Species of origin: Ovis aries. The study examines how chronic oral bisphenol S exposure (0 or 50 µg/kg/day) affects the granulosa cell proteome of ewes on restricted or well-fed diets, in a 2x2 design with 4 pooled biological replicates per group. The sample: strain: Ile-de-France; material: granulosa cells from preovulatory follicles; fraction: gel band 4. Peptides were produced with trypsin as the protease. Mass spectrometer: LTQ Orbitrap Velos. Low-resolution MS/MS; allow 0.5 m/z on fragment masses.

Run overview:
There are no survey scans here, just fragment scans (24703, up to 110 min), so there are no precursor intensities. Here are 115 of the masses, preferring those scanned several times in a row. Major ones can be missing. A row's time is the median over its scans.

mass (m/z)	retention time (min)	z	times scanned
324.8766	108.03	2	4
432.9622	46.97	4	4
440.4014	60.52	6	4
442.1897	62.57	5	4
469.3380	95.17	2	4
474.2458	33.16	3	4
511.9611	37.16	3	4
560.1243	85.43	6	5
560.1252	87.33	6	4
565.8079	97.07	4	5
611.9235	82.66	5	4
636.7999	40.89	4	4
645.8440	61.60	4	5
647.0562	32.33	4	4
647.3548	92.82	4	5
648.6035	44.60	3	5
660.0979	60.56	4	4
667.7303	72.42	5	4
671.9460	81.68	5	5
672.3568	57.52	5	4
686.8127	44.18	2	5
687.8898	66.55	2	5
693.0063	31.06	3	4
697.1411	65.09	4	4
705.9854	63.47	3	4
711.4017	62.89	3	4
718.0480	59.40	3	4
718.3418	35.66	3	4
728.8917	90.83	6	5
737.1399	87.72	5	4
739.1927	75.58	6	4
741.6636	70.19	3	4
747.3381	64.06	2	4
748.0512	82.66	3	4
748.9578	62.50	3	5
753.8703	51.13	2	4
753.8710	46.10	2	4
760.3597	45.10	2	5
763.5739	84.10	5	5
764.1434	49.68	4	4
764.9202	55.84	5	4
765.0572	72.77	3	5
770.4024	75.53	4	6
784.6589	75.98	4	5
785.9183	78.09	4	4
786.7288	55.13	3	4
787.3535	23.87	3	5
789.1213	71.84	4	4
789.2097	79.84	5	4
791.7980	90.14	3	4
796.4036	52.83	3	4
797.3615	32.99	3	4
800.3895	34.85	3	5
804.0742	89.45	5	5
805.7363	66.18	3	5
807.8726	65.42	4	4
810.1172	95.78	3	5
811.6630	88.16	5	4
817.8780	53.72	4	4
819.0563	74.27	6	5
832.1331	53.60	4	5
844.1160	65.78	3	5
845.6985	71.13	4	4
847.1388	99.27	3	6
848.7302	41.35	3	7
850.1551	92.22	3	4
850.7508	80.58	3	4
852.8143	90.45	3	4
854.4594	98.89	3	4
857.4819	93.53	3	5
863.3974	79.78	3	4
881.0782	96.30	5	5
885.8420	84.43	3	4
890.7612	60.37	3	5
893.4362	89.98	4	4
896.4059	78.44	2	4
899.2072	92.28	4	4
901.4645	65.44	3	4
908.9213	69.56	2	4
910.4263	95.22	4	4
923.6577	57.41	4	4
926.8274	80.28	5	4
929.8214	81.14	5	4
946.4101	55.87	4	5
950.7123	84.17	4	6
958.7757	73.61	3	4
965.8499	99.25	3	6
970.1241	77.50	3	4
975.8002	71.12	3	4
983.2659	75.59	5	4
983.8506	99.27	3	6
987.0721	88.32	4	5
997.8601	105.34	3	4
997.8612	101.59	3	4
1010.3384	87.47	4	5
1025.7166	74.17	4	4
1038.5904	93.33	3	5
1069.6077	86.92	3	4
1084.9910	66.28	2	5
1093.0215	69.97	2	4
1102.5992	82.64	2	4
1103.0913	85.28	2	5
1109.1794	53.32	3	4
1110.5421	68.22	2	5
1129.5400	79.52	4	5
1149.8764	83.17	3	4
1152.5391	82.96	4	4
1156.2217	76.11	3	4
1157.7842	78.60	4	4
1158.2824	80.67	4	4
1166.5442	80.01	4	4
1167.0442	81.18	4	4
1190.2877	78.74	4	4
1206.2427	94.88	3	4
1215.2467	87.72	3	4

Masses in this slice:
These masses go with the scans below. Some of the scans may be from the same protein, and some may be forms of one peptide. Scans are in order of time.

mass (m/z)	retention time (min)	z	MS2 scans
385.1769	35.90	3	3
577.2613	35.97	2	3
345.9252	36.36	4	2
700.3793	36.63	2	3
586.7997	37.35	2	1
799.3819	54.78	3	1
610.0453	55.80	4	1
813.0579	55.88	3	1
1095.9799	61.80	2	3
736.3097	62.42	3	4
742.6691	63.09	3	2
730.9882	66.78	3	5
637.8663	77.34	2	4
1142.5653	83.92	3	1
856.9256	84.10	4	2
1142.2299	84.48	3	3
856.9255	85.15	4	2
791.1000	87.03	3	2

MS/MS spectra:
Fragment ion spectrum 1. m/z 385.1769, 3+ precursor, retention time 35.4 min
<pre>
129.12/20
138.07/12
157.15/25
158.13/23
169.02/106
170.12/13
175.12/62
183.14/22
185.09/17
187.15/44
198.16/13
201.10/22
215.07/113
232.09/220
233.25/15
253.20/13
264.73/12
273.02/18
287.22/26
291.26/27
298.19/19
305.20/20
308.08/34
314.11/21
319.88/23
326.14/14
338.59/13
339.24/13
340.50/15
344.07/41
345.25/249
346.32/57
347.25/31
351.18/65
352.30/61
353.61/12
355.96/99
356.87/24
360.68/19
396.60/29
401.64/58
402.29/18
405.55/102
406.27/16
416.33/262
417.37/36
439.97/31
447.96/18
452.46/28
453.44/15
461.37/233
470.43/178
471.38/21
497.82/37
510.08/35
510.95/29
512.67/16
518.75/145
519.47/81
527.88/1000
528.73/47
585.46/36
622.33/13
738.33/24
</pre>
Peptide call: VDEVGAEALGR and a calcium ion in place of two protons (+37.947 Da), position not fixed by the fragments (probable, 90%)
Peak annotations: {"175.12": "y1", "187.15": "a2", "215.07": "b2", "232.09": "y2", "344.07": "b3", "345.25": "y3", "355.96": "y7++", "405.55": "y8++ or b8++", "416.33": "y4", "417.37": "y4 iso1", "461.37": "y9-H2O++", "470.43": "y9++", "518.75": "y10-H2O++", "527.88": "y10++", "738.33": "b7"}

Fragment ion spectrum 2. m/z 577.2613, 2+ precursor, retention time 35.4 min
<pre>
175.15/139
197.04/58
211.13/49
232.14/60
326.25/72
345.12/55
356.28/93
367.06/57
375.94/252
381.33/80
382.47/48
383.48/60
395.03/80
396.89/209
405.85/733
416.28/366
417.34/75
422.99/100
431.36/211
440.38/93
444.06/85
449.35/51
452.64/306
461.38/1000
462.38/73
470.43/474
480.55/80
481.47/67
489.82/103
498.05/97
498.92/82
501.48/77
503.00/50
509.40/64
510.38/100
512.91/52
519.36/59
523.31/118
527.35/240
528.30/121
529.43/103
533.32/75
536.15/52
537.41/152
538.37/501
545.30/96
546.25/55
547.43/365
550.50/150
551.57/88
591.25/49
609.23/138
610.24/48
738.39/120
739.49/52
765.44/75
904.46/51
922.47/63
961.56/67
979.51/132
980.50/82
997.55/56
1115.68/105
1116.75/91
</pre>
The same neutral mass as scan 1, at another charge and at about the same time. A modification may sit on another residue here, which would move the fragments between the two sites. The peaks in common include that scan's b7, y1, y2, y3 and y4.
Peptide call: VDEVGAEALGR, carrying a calcium ion in place of two protons (+37.947 Da) at an undetermined site (probable, 90%)
Peak annotations: {"175.15": "y1", "232.14": "y2", "345.12": "y3", "416.28": "y4", "417.34": "y4 iso1", "527.35": "y5-H2O", "538.37": "b5", "545.30": "y5", "591.25": "b6-H2O", "609.23": "b6", "610.24": "b6 iso1", "738.39": "b7", "739.49": "b7 iso1", "904.46": "b9-H2O", "922.47": "b9", "961.56": "b10-H2O", "979.51": "b10", "980.50": "b10 iso1"}

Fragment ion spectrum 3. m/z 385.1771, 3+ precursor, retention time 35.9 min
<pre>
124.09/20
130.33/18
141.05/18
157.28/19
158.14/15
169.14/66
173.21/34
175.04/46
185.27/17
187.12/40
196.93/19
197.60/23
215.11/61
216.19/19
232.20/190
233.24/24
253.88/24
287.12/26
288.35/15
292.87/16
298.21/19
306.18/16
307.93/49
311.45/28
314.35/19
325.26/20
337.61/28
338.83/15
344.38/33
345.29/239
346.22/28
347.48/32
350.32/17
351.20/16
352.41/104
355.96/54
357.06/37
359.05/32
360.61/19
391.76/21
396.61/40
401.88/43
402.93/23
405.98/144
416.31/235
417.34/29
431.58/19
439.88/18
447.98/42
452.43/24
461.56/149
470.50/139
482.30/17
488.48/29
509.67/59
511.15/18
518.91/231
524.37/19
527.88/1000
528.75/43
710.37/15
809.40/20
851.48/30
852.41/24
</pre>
Same precursor as scan 1. Recurring here: scan 1's b2, y2, y3, y4, y9++ and y10++.
Peptide call: VDEVGAEALGR with a calcium ion in place of two protons (+37.947 Da) (unlocalised) (probable, 90%)
Peak annotations: {"187.12": "a2", "215.11": "b2", "232.20": "y2", "345.29": "y3", "405.98": "y8++", "416.31": "y4", "417.34": "y4 iso1", "461.56": "b9++ or y9-H2O++", "470.50": "y9++", "518.91": "y10-H2O++", "527.88": "y10++", "809.40": "b8"}

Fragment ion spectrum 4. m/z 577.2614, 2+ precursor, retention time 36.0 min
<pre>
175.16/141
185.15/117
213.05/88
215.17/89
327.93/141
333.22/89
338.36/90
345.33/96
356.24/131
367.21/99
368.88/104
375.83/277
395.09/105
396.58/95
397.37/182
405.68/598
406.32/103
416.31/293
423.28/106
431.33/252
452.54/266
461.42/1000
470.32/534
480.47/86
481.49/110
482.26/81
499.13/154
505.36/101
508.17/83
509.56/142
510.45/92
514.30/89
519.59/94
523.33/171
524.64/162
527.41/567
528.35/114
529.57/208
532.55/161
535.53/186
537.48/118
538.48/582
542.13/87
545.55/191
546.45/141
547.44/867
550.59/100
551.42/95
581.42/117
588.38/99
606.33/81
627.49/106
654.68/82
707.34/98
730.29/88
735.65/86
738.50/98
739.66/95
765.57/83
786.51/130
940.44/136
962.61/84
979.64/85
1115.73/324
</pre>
The same precursor as scan 2. A modification may sit on another residue here, which would move the fragments between the two sites. The peaks in common include that scan's b5, b7, b10, y1, y3, y4 and y5.
Peptide call: VDEVGAEALGR plus a calcium ion in place of two protons (+37.947 Da), site not determined (probable, 90%)
Peak annotations: {"175.16": "y1", "215.17": "b2", "345.33": "y3", "416.31": "y4", "461.42": "y9-H2O++", "470.32": "y9++", "538.48": "b5", "545.55": "y5", "738.50": "b7", "979.64": "b10"}

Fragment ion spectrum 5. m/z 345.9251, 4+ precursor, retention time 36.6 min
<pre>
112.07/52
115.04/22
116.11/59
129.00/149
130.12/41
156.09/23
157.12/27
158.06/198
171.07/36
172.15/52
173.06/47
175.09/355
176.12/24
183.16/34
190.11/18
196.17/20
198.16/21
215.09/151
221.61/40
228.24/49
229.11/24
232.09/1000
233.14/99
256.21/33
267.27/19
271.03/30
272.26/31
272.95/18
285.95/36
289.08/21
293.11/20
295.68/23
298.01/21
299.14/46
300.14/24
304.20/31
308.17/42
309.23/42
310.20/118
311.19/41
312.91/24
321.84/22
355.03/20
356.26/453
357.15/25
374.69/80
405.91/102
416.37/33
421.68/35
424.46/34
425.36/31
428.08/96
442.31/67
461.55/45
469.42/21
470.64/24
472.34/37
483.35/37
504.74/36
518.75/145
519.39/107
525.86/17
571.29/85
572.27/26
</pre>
Compared with scan 3, this peptide measures about 227.16 Da heavier. Recurring here: scan 3's y2 and y8++. Shifted by that mass: scan 3's b2 to 442.31 (b4 here).
Peptide call: VKVDEVGAEALGR with a calcium ion in place of two protons (+37.947 Da); the site is not settled (probable, 90%)
Peak annotations: {"158.06": "y1-NH3", "175.09": "y1", "215.09": "y2-NH3", "228.24": "b2", "232.09": "y2", "310.20": "b3-NH3", "356.26": "y7++", "405.91": "y8++", "428.08": "y12+++", "442.31": "b4", "518.75": "b10++ or y10-H2O++", "571.29": "b5", "572.27": "b5 iso1"}

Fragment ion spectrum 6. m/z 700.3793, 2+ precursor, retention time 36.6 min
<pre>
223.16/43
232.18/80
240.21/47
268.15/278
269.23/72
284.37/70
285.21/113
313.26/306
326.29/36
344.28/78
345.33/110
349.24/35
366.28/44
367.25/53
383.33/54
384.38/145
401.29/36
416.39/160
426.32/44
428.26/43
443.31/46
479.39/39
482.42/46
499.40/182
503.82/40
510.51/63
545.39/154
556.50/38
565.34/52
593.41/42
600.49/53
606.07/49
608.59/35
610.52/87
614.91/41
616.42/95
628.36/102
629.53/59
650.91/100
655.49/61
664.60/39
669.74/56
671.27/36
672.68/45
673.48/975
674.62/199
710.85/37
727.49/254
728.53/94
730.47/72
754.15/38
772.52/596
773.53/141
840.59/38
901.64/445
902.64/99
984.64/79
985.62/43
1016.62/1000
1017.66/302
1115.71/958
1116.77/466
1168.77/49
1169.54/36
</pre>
Relative to scan 3, the neutral mass is about 246.23 Da heavier. Shared peaks include scan 3's y2, y3 and y4. Moved by the same mass, divided by the ion's charge: that scan's y10++ to 650.91 (y12++ here).
Peptide call: VK(+57.02)VDEVGAEALGR (likely, 80%) or (+57.02)-VKVDEVGAEALGR (unlikely, 10%)
The fragments leave the site open.
Peak annotations (first sequence): {"232.18": "y2", "268.15": "b2-NH3", "285.21": "b2", "345.33": "y3", "366.28": "b3-H2O", "367.25": "b3-NH3", "384.38": "b3", "416.39": "y4", "482.42": "b4-NH3", "499.40": "b4", "545.39": "y5", "600.49": "a5", "610.52": "b5-H2O", "616.42": "y6", "628.36": "b5", "650.91": "y12++", "655.49": "y7-H2O", "673.48": "y7", "674.62": "y7 iso1", "727.49": "b6", "728.53": "b6 iso1", "772.52": "y8", "773.53": "y8 iso1", "901.64": "y9", "902.64": "y9 iso1", "984.64": "b9", "985.62": "b9 iso1", "1016.62": "y10", "1017.66": "y10 iso1", "1115.71": "y11", "1116.77": "y11 iso1", "1168.77": "b11"}

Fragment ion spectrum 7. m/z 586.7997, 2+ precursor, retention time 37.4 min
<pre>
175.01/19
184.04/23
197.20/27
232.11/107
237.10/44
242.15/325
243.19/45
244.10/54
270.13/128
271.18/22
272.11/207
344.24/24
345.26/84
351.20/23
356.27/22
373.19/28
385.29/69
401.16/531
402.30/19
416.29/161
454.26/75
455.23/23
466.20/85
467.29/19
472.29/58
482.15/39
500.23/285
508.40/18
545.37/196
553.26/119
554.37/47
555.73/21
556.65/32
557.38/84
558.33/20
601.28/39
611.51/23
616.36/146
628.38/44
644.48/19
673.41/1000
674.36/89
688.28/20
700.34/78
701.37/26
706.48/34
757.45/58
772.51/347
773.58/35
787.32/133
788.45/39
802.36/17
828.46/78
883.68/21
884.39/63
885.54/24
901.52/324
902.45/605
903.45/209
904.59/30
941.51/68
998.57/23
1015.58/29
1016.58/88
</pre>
Relative to scan 3, this peptide measures about 19.08 Da heavier. The peaks in common include that scan's y2, y3 and y4. Shifted by that mass: that scan's b8 to 828.46.
Peptide call: (+57.02)-VDEVGAEALGR (probable, 90%)
Peak annotations: {"232.11": "y2", "244.10": "a2", "272.11": "b2", "345.26": "y3", "373.19": "a3", "401.16": "b3", "402.30": "b3 iso1", "416.29": "y4", "472.29": "a4", "500.23": "b4", "545.37": "y5", "557.38": "b5", "558.33": "b5 iso1", "616.36": "y6", "628.38": "b6", "673.41": "y7", "674.36": "y7 iso1", "757.45": "b7", "772.51": "y8", "773.58": "y8 iso1", "828.46": "b8", "884.39": "y9-NH3", "885.54": "y9-NH3 iso1", "901.52": "y9", "941.51": "b9", "1016.58": "y10"}

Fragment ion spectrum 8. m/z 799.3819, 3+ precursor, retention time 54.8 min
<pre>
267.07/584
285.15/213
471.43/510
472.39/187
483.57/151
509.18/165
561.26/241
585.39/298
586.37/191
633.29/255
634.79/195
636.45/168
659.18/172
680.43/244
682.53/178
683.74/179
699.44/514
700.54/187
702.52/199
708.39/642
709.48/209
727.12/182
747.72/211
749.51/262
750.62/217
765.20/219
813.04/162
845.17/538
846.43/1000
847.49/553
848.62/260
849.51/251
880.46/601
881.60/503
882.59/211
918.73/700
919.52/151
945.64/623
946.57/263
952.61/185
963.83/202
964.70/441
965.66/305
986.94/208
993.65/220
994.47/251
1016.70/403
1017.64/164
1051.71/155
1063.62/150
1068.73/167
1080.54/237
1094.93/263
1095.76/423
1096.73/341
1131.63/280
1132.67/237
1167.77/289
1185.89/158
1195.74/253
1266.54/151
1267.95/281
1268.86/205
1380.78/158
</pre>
Peptide call: FFEHFGDLSNADAVM(+15.99)NNPKVK (confident, 99%)
Peak annotations: {"267.07": "a2", "471.43": "y4", "472.39": "y4 iso1", "561.26": "b4", "585.39": "y5", "633.29": "b11++", "659.18": "y12++", "680.43": "a5", "699.44": "y6", "700.54": "y6 iso1", "702.52": "y13++", "708.39": "b5", "709.48": "b5 iso1", "845.17": "y16++", "846.43": "y7", "847.49": "y7 iso1", "880.46": "b7", "918.73": "y17++", "945.64": "y8", "946.57": "y8 iso1", "986.94": "y18++", "993.65": "b8", "1016.70": "y9", "1017.64": "y9 iso1", "1051.71": "y19++", "1080.54": "b9", "1131.63": "y10", "1132.67": "y10 iso1", "1380.78": "b12"}

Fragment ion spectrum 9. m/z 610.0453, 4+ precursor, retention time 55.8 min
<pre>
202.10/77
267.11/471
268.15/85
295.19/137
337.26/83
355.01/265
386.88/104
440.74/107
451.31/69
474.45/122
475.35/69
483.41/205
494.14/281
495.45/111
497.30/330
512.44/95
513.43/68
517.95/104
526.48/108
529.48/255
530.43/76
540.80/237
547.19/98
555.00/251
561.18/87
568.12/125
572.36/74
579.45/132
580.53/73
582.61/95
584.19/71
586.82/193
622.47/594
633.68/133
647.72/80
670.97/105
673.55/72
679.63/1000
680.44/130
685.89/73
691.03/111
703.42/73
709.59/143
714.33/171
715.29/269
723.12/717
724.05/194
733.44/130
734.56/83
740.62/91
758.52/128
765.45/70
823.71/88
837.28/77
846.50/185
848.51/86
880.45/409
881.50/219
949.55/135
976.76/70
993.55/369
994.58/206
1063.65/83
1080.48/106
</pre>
Peptide call: FFEHFGDLSNADAVM(+57.02)NNPKVK (possible, 40%) or FFEHFGDLSNADAVMNNPK(+57.02)VK (unlikely, 30%)
The fragments leave the site open.
Peak annotations (first sequence): {"267.11": "a2", "295.19": "b2", "355.01": "b5++", "440.74": "b7++", "494.14": "y8++", "497.30": "b8++", "529.48": "y9++", "540.80": "b9++", "561.18": "b4", "586.82": "y10++", "622.47": "y11++", "633.68": "b11++", "679.63": "y12++", "691.03": "b12++", "715.29": "y19+++", "723.12": "y13++", "765.45": "b6", "837.28": "y15++", "880.45": "b7", "881.50": "b7 iso1", "993.55": "b8", "994.58": "b8 iso1", "1080.48": "b9"}

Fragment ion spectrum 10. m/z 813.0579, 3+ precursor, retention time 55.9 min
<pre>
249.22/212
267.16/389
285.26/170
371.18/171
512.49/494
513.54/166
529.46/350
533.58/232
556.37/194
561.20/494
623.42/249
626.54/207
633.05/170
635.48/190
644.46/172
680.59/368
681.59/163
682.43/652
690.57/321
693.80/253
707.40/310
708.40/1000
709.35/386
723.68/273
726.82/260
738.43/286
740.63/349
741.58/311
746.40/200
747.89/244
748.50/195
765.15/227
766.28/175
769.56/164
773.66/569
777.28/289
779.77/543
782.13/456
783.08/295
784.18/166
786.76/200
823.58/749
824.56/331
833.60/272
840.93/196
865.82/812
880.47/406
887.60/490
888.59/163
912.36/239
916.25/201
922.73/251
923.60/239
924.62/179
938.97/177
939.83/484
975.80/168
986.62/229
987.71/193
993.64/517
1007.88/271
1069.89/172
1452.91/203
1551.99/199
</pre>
Peptide call: FFEHFGDLSNADAVM(+57.02)NNPKVK (unlikely, 35%) or FFEHFGDLSNADAVMNNPK(+57.02)VK (unlikely, 30%)
The fragments leave the site open.
Peak annotations (first sequence): {"267.16": "a2", "529.46": "y9++", "561.20": "b4", "626.54": "y17+++", "708.40": "b5", "709.35": "b5 iso1", "779.77": "y14++", "865.82": "y16++", "880.47": "b7", "887.60": "y7", "888.59": "y7 iso1", "938.97": "y17++", "986.62": "y8", "993.64": "b8", "1007.88": "y18++"}

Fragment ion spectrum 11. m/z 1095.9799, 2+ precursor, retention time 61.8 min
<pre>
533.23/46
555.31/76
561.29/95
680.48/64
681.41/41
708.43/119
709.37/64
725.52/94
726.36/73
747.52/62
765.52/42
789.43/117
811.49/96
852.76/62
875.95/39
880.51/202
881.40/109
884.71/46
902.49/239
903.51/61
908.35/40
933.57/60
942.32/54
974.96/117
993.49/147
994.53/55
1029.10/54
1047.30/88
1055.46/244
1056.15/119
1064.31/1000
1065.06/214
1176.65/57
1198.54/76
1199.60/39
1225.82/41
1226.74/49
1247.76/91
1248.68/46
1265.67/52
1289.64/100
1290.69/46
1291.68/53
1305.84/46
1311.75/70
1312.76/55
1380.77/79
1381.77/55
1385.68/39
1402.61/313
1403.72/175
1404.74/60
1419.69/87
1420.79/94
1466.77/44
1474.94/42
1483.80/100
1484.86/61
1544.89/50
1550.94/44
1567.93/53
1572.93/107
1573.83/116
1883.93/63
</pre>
Compared with scan 8, this peptide measures about 205.18 Da lighter. Shared peaks include scan 8's b4, b5, b7 and b8. Shifted by that mass, divided by the ion's charge: scan 8's y18++ to 884.71 (y16++ here).
Peptide call: FFEHFGDLSNADAVM(+15.99)NNPK with a sodium ion in place of a proton (+21.982 Da) (unlocalised) (probable, 90%)
Peak annotations: {"533.23": "a4", "561.29": "b4", "680.48": "a5", "708.43": "b5", "709.37": "b5 iso1", "747.52": "b6-H2O", "765.52": "b6", "789.43": "y7", "880.51": "b7", "881.40": "b7 iso1", "884.71": "y16++", "993.49": "b8", "994.53": "b8 iso1", "1176.65": "b10-H2O", "1198.54": "y11", "1199.60": "y11 iso1", "1247.76": "b11-H2O", "1265.67": "b11", "1311.75": "y12", "1312.76": "y12 iso1", "1385.68": "b12-NH3", "1402.61": "b12", "1403.72": "b12 iso1", "1466.77": "y14-NH3", "1483.80": "y14", "1484.86": "y14 iso1", "1572.93": "b14", "1573.83": "b14 iso1"}

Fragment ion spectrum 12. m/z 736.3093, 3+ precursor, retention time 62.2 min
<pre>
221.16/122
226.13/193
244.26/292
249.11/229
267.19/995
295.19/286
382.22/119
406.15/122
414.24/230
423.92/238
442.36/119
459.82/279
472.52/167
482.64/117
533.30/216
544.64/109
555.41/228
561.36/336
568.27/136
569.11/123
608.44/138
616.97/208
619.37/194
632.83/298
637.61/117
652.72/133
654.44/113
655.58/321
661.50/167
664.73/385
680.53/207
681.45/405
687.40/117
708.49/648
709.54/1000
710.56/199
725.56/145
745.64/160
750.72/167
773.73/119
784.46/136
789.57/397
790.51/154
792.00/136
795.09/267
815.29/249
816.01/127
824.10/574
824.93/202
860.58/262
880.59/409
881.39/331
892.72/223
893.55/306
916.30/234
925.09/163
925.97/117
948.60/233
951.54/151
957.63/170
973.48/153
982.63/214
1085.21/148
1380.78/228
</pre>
Against scan 11, this peptide measures about 15.96 Da heavier. Recurring here: scan 11's b4, b5 and y7. Shifted by that mass, divided by the ion's charge: scan 11's y16++ to 892.72.
Peptide call: FFEHFGDLSNADAVM(+15.99)NNPK with a calcium ion in place of two protons (+37.947 Da) (unlocalised) (probable, 90%)
Peak annotations: {"244.26": "y2", "267.19": "a2", "295.19": "b2", "459.82": "b7++", "472.52": "y4", "533.30": "a4", "561.36": "b4", "616.97": "b10++", "619.37": "y5", "652.72": "b11++", "708.49": "b5", "709.54": "b12++", "745.64": "b13++", "750.72": "y14++", "789.57": "y7", "790.51": "y7 iso1", "795.09": "b14++", "824.10": "y15++", "892.72": "y16++", "973.48": "b17-H2O++", "982.63": "b17++"}

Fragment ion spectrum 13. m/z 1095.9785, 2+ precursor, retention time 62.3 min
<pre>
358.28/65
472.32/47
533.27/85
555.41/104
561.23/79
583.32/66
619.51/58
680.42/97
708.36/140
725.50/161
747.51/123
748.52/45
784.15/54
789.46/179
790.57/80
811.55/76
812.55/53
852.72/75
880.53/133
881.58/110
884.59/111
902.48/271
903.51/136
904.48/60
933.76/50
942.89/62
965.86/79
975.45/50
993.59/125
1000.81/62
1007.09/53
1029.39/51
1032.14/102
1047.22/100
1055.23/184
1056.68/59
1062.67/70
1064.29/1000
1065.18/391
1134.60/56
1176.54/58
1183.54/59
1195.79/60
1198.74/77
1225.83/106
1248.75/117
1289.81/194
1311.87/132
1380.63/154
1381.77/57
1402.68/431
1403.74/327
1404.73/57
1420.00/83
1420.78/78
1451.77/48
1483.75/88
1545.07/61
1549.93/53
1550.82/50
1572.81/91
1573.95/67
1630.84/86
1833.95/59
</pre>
The same precursor as scan 11. A modification may sit on another residue here, which would move the fragments between the two sites. The peaks in common include scan 11's b4, b5, b12, b14, y7, y14 and y16++.
Peptide call: FFEHFGDLSNADAVM(+15.99)NNPK with a sodium ion in place of a proton (+21.982 Da) (unlocalised) (probable, 90%)
Peak annotations: {"358.28": "y3", "472.32": "y4", "533.27": "a4", "561.23": "b4", "619.51": "y5", "680.42": "a5", "708.36": "b5", "747.51": "b6-H2O", "748.52": "b6-H2O iso1", "789.46": "y7", "790.57": "y7 iso1", "884.59": "y16++", "902.48": "b7", "903.51": "b7 iso1", "904.48": "y8", "975.45": "y9", "1176.54": "y11", "1198.74": "b10-H2O", "1289.81": "y12", "1402.68": "b12", "1403.74": "b12 iso1", "1483.75": "y14", "1572.81": "b14", "1573.95": "b14 iso1", "1630.84": "y15", "1833.95": "b16"}

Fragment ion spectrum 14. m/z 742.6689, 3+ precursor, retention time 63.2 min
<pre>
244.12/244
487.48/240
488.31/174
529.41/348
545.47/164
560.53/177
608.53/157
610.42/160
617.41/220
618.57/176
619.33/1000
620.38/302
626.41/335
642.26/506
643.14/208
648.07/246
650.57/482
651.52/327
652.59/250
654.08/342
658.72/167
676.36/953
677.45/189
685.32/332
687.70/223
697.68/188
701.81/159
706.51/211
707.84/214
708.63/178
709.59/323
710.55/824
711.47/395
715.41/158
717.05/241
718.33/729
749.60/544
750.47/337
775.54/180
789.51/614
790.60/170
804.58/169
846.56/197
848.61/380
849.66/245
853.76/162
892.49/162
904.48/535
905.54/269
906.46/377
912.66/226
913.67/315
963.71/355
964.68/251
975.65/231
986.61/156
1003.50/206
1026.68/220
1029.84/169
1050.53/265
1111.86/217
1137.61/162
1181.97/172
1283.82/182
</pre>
Peptide call: (+57.02)-FFEHFGDLSNADAVM(+15.99)NNPK (unlikely, 35%) or FFEH(+57.02)FGDLSNADAVM(+15.99)NNPK (unlikely, 20%) or FFEHFGD(+57.02)LSNADAVM(+15.99)NNPK (unlikely, 10%) or FFE(+57.02)HFGDLSNADAVM(+15.99)NNPK (unlikely, 5%)
The fragments leave the site open.
Peak annotations (first sequence): {"244.12": "y2", "545.47": "y10++", "560.53": "b9-H2O++", "617.41": "b10-H2O++", "619.33": "y5", "620.38": "y5 iso1", "626.41": "b10++", "710.55": "b12-H2O++", "718.33": "y6", "789.51": "y7", "790.60": "y7 iso1", "804.58": "b14++", "904.48": "y8", "905.54": "y8 iso1", "975.65": "y9", "1050.53": "b8", "1137.61": "b9"}

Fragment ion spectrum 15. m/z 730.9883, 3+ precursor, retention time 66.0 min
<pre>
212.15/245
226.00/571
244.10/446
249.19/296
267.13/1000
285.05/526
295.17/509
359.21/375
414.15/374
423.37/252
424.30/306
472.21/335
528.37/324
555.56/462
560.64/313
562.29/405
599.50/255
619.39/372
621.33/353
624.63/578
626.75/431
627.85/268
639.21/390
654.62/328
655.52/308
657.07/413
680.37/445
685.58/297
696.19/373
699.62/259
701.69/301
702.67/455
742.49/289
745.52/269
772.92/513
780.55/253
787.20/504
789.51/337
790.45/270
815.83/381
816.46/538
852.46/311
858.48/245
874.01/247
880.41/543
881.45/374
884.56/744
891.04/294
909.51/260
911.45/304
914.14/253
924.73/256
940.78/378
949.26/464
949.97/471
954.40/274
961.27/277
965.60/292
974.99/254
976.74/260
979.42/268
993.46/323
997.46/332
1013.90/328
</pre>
Peptide call: no reliable match

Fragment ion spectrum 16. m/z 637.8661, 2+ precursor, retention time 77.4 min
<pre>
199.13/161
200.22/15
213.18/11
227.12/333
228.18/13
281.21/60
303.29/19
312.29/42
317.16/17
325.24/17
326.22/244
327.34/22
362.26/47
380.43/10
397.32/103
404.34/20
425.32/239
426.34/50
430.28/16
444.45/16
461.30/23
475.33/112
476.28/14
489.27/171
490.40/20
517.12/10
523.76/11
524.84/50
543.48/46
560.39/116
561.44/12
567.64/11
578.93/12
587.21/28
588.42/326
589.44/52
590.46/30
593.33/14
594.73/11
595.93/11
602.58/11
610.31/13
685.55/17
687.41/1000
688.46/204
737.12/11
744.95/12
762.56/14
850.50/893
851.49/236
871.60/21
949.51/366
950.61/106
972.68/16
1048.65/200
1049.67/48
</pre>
Peptide call: LLVVYPWTQR (confident, 99%)
Peak annotations: {"199.13": "a2", "227.12": "b2", "326.22": "b3", "397.32": "a4", "425.32": "b4", "426.34": "b4 iso1", "475.33": "y7++", "524.84": "y8++", "560.39": "a5", "588.42": "b5", "589.44": "b5 iso1", "687.41": "y5", "688.46": "y5 iso1", "850.50": "y6", "851.49": "y6 iso1", "871.60": "b7", "949.51": "y7", "950.61": "y7 iso1", "1048.65": "y8", "1049.67": "y8 iso1"}

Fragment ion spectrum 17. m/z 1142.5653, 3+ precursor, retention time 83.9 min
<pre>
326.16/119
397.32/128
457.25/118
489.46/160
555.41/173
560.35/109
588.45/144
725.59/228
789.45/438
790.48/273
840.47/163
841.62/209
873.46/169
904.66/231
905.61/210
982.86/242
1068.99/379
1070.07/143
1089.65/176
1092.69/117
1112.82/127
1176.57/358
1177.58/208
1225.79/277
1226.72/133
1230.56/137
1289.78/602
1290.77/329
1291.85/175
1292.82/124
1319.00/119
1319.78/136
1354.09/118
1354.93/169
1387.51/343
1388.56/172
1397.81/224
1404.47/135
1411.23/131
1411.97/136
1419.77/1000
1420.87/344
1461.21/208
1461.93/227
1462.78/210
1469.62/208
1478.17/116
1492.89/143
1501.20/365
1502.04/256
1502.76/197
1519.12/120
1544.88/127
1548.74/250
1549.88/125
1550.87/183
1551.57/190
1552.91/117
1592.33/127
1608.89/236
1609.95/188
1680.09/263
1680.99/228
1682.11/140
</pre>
Peptide call: LLVVYPWTQ(+0.98)RFFEHFGDLSNADAVM(+15.99)NNPK (possible, 50%) or LLVVYPWTQRFFEHFGDLSNADAVM(+15.99)NNPK via the M+1 peak (unlikely, 25%)
The 1 Da shift has two readings: isotope or deamidation.
Peak annotations (first sequence): {"588.45": "b5", "789.45": "y7", "790.48": "y7 iso1", "873.46": "y16++", "904.66": "y8", "1068.99": "b17++", "1089.65": "y10", "1176.57": "y11", "1177.58": "y11 iso1", "1289.78": "y12", "1290.77": "y12 iso1", "1354.93": "b23++", "1404.47": "b24++", "1419.77": "y24++", "1461.93": "y14", "1462.78": "y14 iso1", "1478.17": "b25++", "1501.20": "y25++", "1550.87": "y26++", "1608.89": "y15", "1609.95": "y15 iso1"}

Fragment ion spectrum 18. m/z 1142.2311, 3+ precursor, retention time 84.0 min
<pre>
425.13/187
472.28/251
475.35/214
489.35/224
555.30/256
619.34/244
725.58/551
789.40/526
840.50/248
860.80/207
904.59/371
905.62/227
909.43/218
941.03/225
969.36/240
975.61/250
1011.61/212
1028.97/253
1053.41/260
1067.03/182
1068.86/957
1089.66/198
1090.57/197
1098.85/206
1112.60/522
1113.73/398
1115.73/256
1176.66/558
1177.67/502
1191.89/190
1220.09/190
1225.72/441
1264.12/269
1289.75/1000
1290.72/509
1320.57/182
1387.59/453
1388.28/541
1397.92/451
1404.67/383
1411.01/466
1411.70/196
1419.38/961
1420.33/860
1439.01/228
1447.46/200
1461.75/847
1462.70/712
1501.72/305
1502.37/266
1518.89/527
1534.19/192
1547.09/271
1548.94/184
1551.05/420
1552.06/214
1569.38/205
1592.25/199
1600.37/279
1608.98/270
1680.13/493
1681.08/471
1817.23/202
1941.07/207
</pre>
Relative to scan 12, the neutral mass is about 1217.77 Da heavier. Recurring here: that scan's y4, y5 and y7. Shifted by that mass, divided by the ion's charge: that scan's b7++ to 1068.86 (b17++ here), b10++ to 1225.72 (b20++ here), y2 to 1461.75 (y14 here).
Peptide call: LLVVYPWTQRFFEHFGDLSNADAVM(+15.99)NNPK (confident, 99%)
Peak annotations: {"472.28": "y4", "619.34": "y5", "789.40": "y7", "840.50": "b13++", "904.59": "y8", "905.62": "y8 iso1", "909.43": "b14++", "975.61": "y9", "1067.03": "y27+++", "1068.86": "b17++", "1089.66": "y10", "1176.66": "y11", "1177.67": "y11 iso1", "1225.72": "b20++", "1289.75": "y12", "1290.72": "y12 iso1", "1404.67": "y13", "1419.38": "y24++", "1461.75": "y14", "1462.70": "y14 iso1", "1551.05": "b12", "1552.06": "b12 iso1", "1608.98": "y15", "1680.13": "b13", "1681.08": "b13 iso1", "1817.23": "b14"}

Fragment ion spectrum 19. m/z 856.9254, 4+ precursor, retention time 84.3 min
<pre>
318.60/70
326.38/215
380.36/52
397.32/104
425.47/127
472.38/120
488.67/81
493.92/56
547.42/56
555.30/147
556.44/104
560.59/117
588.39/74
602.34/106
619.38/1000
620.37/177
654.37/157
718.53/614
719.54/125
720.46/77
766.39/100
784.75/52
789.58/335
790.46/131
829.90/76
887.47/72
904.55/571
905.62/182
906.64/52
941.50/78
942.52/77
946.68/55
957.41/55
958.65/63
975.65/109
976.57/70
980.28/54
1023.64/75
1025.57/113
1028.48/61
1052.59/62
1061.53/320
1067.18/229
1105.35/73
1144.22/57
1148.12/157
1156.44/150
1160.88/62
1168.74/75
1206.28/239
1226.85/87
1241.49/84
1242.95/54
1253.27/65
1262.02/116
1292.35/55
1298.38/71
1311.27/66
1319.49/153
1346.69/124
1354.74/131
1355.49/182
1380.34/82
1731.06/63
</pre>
Same neutral mass as scan 18, at another charge and at about the same time. Shared peaks include that scan's y4, y5, y7, y8, y9 and y27+++.
Peptide call: LLVVYPWTQRFFEHFGDLSNADAVM(+15.99)NNPK (confident, 99%)
Peak annotations: {"326.38": "b3", "425.47": "b4", "472.38": "y4", "488.67": "y9++", "560.59": "a5", "588.39": "b5", "602.34": "y5-NH3", "619.38": "y5", "620.37": "y5 iso1", "718.53": "y6", "719.54": "y6 iso1", "789.58": "y7", "790.46": "y7 iso1", "887.47": "y8-NH3", "904.55": "y8", "905.62": "y8 iso1", "946.68": "y24+++", "958.65": "y9-NH3", "975.65": "y9", "976.57": "y9 iso1", "1061.53": "b27+++", "1067.18": "y27+++", "1168.74": "b19++"}

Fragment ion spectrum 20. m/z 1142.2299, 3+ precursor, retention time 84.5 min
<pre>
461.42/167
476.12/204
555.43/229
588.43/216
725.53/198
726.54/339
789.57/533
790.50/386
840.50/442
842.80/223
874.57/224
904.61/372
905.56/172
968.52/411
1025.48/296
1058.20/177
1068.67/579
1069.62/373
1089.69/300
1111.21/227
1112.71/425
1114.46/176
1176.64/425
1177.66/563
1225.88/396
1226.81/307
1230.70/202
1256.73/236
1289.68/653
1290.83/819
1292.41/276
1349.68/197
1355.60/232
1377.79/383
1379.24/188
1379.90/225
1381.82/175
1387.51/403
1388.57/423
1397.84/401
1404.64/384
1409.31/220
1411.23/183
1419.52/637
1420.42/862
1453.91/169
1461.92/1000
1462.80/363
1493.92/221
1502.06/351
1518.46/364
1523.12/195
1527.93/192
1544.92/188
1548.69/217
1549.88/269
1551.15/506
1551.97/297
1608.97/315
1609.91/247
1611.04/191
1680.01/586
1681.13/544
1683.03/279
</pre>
Same precursor as scan 18. Shared peaks include scan 18's y8, y10, y11, y12, y13, y14, y15 and y24++.
Peptide call: LLVVYPWTQRFFEHFGDLSNADAVM(+15.99)NNPK (confident, 99%)
Peak annotations: {"588.43": "b5", "789.57": "y7", "840.50": "b13++", "904.61": "y8", "905.56": "y8 iso1", "1068.67": "b17++", "1089.69": "y10", "1176.64": "y11", "1225.88": "b20++", "1256.73": "b10", "1289.68": "y12", "1404.64": "y13", "1419.52": "y24++", "1461.92": "y14", "1462.80": "y14 iso1", "1608.97": "y15", "1609.91": "y15 iso1", "1680.01": "b13", "1681.13": "b13 iso1"}

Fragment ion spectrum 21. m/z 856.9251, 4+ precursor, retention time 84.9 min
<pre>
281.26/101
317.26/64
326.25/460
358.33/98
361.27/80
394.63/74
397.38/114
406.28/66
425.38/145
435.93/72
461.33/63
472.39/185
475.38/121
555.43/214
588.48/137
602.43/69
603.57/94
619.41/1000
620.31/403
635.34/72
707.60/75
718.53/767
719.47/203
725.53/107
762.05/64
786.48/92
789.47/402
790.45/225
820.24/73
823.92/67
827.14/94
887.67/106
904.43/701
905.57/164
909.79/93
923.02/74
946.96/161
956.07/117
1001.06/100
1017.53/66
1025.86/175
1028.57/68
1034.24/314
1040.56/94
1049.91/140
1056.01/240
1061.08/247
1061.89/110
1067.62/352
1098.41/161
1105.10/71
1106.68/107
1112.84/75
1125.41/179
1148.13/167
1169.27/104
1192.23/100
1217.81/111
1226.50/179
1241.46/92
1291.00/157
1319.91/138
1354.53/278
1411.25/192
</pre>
Same neutral mass as scan 18, in a different charge state. Shared peaks include scan 18's y4, y5, y7 and y8.
Peptide call: LLVVYPWTQRFFEHFGDLSNADAVM(+15.99)NNPK (probable, 90%)
Peak annotations: {"326.25": "b3", "358.33": "y3", "397.38": "a4", "425.38": "b4", "472.39": "y4", "588.48": "b5", "602.43": "y5-NH3", "619.41": "y5", "620.31": "y5 iso1", "718.53": "y6", "719.47": "y6 iso1", "789.47": "y7", "790.45": "y7 iso1", "904.43": "y8", "905.57": "y8 iso1", "1001.06": "y25+++", "1034.24": "y26+++", "1125.41": "b18++", "1354.53": "b23++"}

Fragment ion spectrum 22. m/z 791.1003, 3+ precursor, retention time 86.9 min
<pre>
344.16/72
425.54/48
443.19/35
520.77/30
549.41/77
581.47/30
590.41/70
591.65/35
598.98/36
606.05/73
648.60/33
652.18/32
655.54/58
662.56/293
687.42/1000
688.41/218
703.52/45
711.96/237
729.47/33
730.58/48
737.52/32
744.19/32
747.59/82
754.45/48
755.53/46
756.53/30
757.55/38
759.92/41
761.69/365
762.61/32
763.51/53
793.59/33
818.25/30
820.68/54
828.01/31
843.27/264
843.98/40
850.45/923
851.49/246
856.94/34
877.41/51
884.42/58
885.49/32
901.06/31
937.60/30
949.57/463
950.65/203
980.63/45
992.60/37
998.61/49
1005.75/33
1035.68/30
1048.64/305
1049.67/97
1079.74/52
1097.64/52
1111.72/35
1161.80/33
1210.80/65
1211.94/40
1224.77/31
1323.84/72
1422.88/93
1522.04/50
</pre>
Compared with scan 16, the neutral mass is about 1096.56 Da heavier. Recurring here: scan 16's y5, y6, y7 and y8. Moved by the same mass: scan 16's b2 to 1323.84 (b13 here), b3 to 1422.88 (b14 here), b4 to 1522.04 (b15 here).
Peptide call: VDEVGAEALGRLLVVYPWTQR (confident, 99%)
Peak annotations: {"443.19": "b4", "549.41": "b11++", "581.47": "y9++", "590.41": "y4", "606.05": "b12++", "662.56": "b13++", "687.42": "y5", "688.41": "y5 iso1", "711.96": "b14++", "761.69": "b15++", "843.27": "b16++", "850.45": "y6", "851.49": "y6 iso1", "884.42": "b9", "885.49": "b9 iso1", "901.06": "y15++", "949.57": "y7", "950.65": "y7 iso1", "1048.64": "y8", "1049.67": "y8 iso1", "1097.64": "b11", "1161.80": "y9", "1210.80": "b12", "1211.94": "b12 iso1", "1323.84": "b13", "1422.88": "b14", "1522.04": "b15"}

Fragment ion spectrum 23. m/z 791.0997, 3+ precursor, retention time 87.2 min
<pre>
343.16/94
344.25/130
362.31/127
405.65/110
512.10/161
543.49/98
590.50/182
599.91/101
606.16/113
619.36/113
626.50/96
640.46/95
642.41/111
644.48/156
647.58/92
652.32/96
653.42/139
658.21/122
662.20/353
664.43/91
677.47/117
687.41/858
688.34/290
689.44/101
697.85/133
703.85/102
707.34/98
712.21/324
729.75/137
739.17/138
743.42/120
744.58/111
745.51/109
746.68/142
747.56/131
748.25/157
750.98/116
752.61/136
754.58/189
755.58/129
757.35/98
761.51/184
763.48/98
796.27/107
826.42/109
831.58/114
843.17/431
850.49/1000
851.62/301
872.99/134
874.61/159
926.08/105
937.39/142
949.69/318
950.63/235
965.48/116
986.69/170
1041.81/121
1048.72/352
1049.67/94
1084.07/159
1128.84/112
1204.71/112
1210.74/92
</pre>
Same precursor as scan 22 and at about the same time. The peaks in common include that scan's b14++, b15++, b16++, y4, y5, y6, y7 and y8.
Peptide call: VDEVGAEALGRLLVVYPWTQR (probable, 90%)
Peak annotations: {"344.25": "b3", "590.50": "y4", "606.16": "b12++", "662.20": "b13++", "687.41": "y5", "688.34": "y5 iso1", "712.21": "b14++", "761.51": "b15++", "843.17": "b16++", "850.49": "y6", "851.62": "y6 iso1", "949.69": "y7", "950.63": "y7 iso1", "965.48": "y17++", "1048.72": "y8", "1049.67": "y8 iso1", "1210.74": "b12"}

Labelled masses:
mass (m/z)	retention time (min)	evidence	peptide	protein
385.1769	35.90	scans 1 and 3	VDEVGAEALGR + a calcium ion in place of two protons (+37.947 Da) (site open)	HBB (or a close relative)
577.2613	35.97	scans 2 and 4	VDEVGAEALGR with a calcium ion in place of two protons (+37.947 Da); the site is not settled	HBB (or a close relative)
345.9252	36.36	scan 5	VKVDEVGAEALGR + a calcium ion in place of two protons (+37.947 Da) (site open)	HBB (or a close relative)
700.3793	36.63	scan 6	VK(+57.02)VDEVGAEALGR (site uncertain)	HBB (or a close relative)
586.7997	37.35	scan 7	(+57.02)-VDEVGAEALGR	HBB (or a close relative)
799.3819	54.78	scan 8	FFEHFGDLSNADAVM(+15.99)NNPKVK	HBB (or a close relative)
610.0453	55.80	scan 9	FFEHFGDLSNADAVM(+57.02)NNPKVK (only a guess)	HBB (or a close relative), if the peptide is right
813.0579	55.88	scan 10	FFEHFGDLSNADAVM(+57.02)NNPKVK (only a guess)	HBB (or a close relative), if the peptide is right
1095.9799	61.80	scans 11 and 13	FFEHFGDLSNADAVM(+15.99)NNPK with a sodium ion in place of a proton (+21.982 Da); the site is not settled	HBB (or a close relative)
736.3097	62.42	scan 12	FFEHFGDLSNADAVM(+15.99)NNPK plus a calcium ion in place of two protons (+37.947 Da), site not determined	HBB (or a close relative)
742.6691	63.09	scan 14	(+57.02)-FFEHFGDLSNADAVM(+15.99)NNPK (only a guess)	HBB (or a close relative), if the peptide is right
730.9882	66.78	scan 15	unassigned	-
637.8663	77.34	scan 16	LLVVYPWTQR	HBB (or a close relative)
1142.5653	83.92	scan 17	LLVVYPWTQ(+0.98)RFFEHFGDLSNADAVM(+15.99)NNPK (only a guess)	HBB (or a close relative), if the peptide is right
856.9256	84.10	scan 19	LLVVYPWTQRFFEHFGDLSNADAVM(+15.99)NNPK	HBB (or a close relative)
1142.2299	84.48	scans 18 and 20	LLVVYPWTQRFFEHFGDLSNADAVM(+15.99)NNPK	HBB (or a close relative)
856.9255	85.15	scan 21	LLVVYPWTQRFFEHFGDLSNADAVM(+15.99)NNPK	HBB (or a close relative)
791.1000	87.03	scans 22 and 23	VDEVGAEALGRLLVVYPWTQR	HBB (or a close relative)

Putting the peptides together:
- Scans 1, 2, 3, 4, 5, 6, 7, 8, 11, 12, 13, 16, 18, 19, 20, 21, 22 and 23: 7 peptides of Hemoglobin subunit beta (HBB, P02075). These scans cover residues 17-60 of its 145 residues. 4 of the peptides could also come from a close relative. Scans 9, 10, 14 and 17 may belong here too.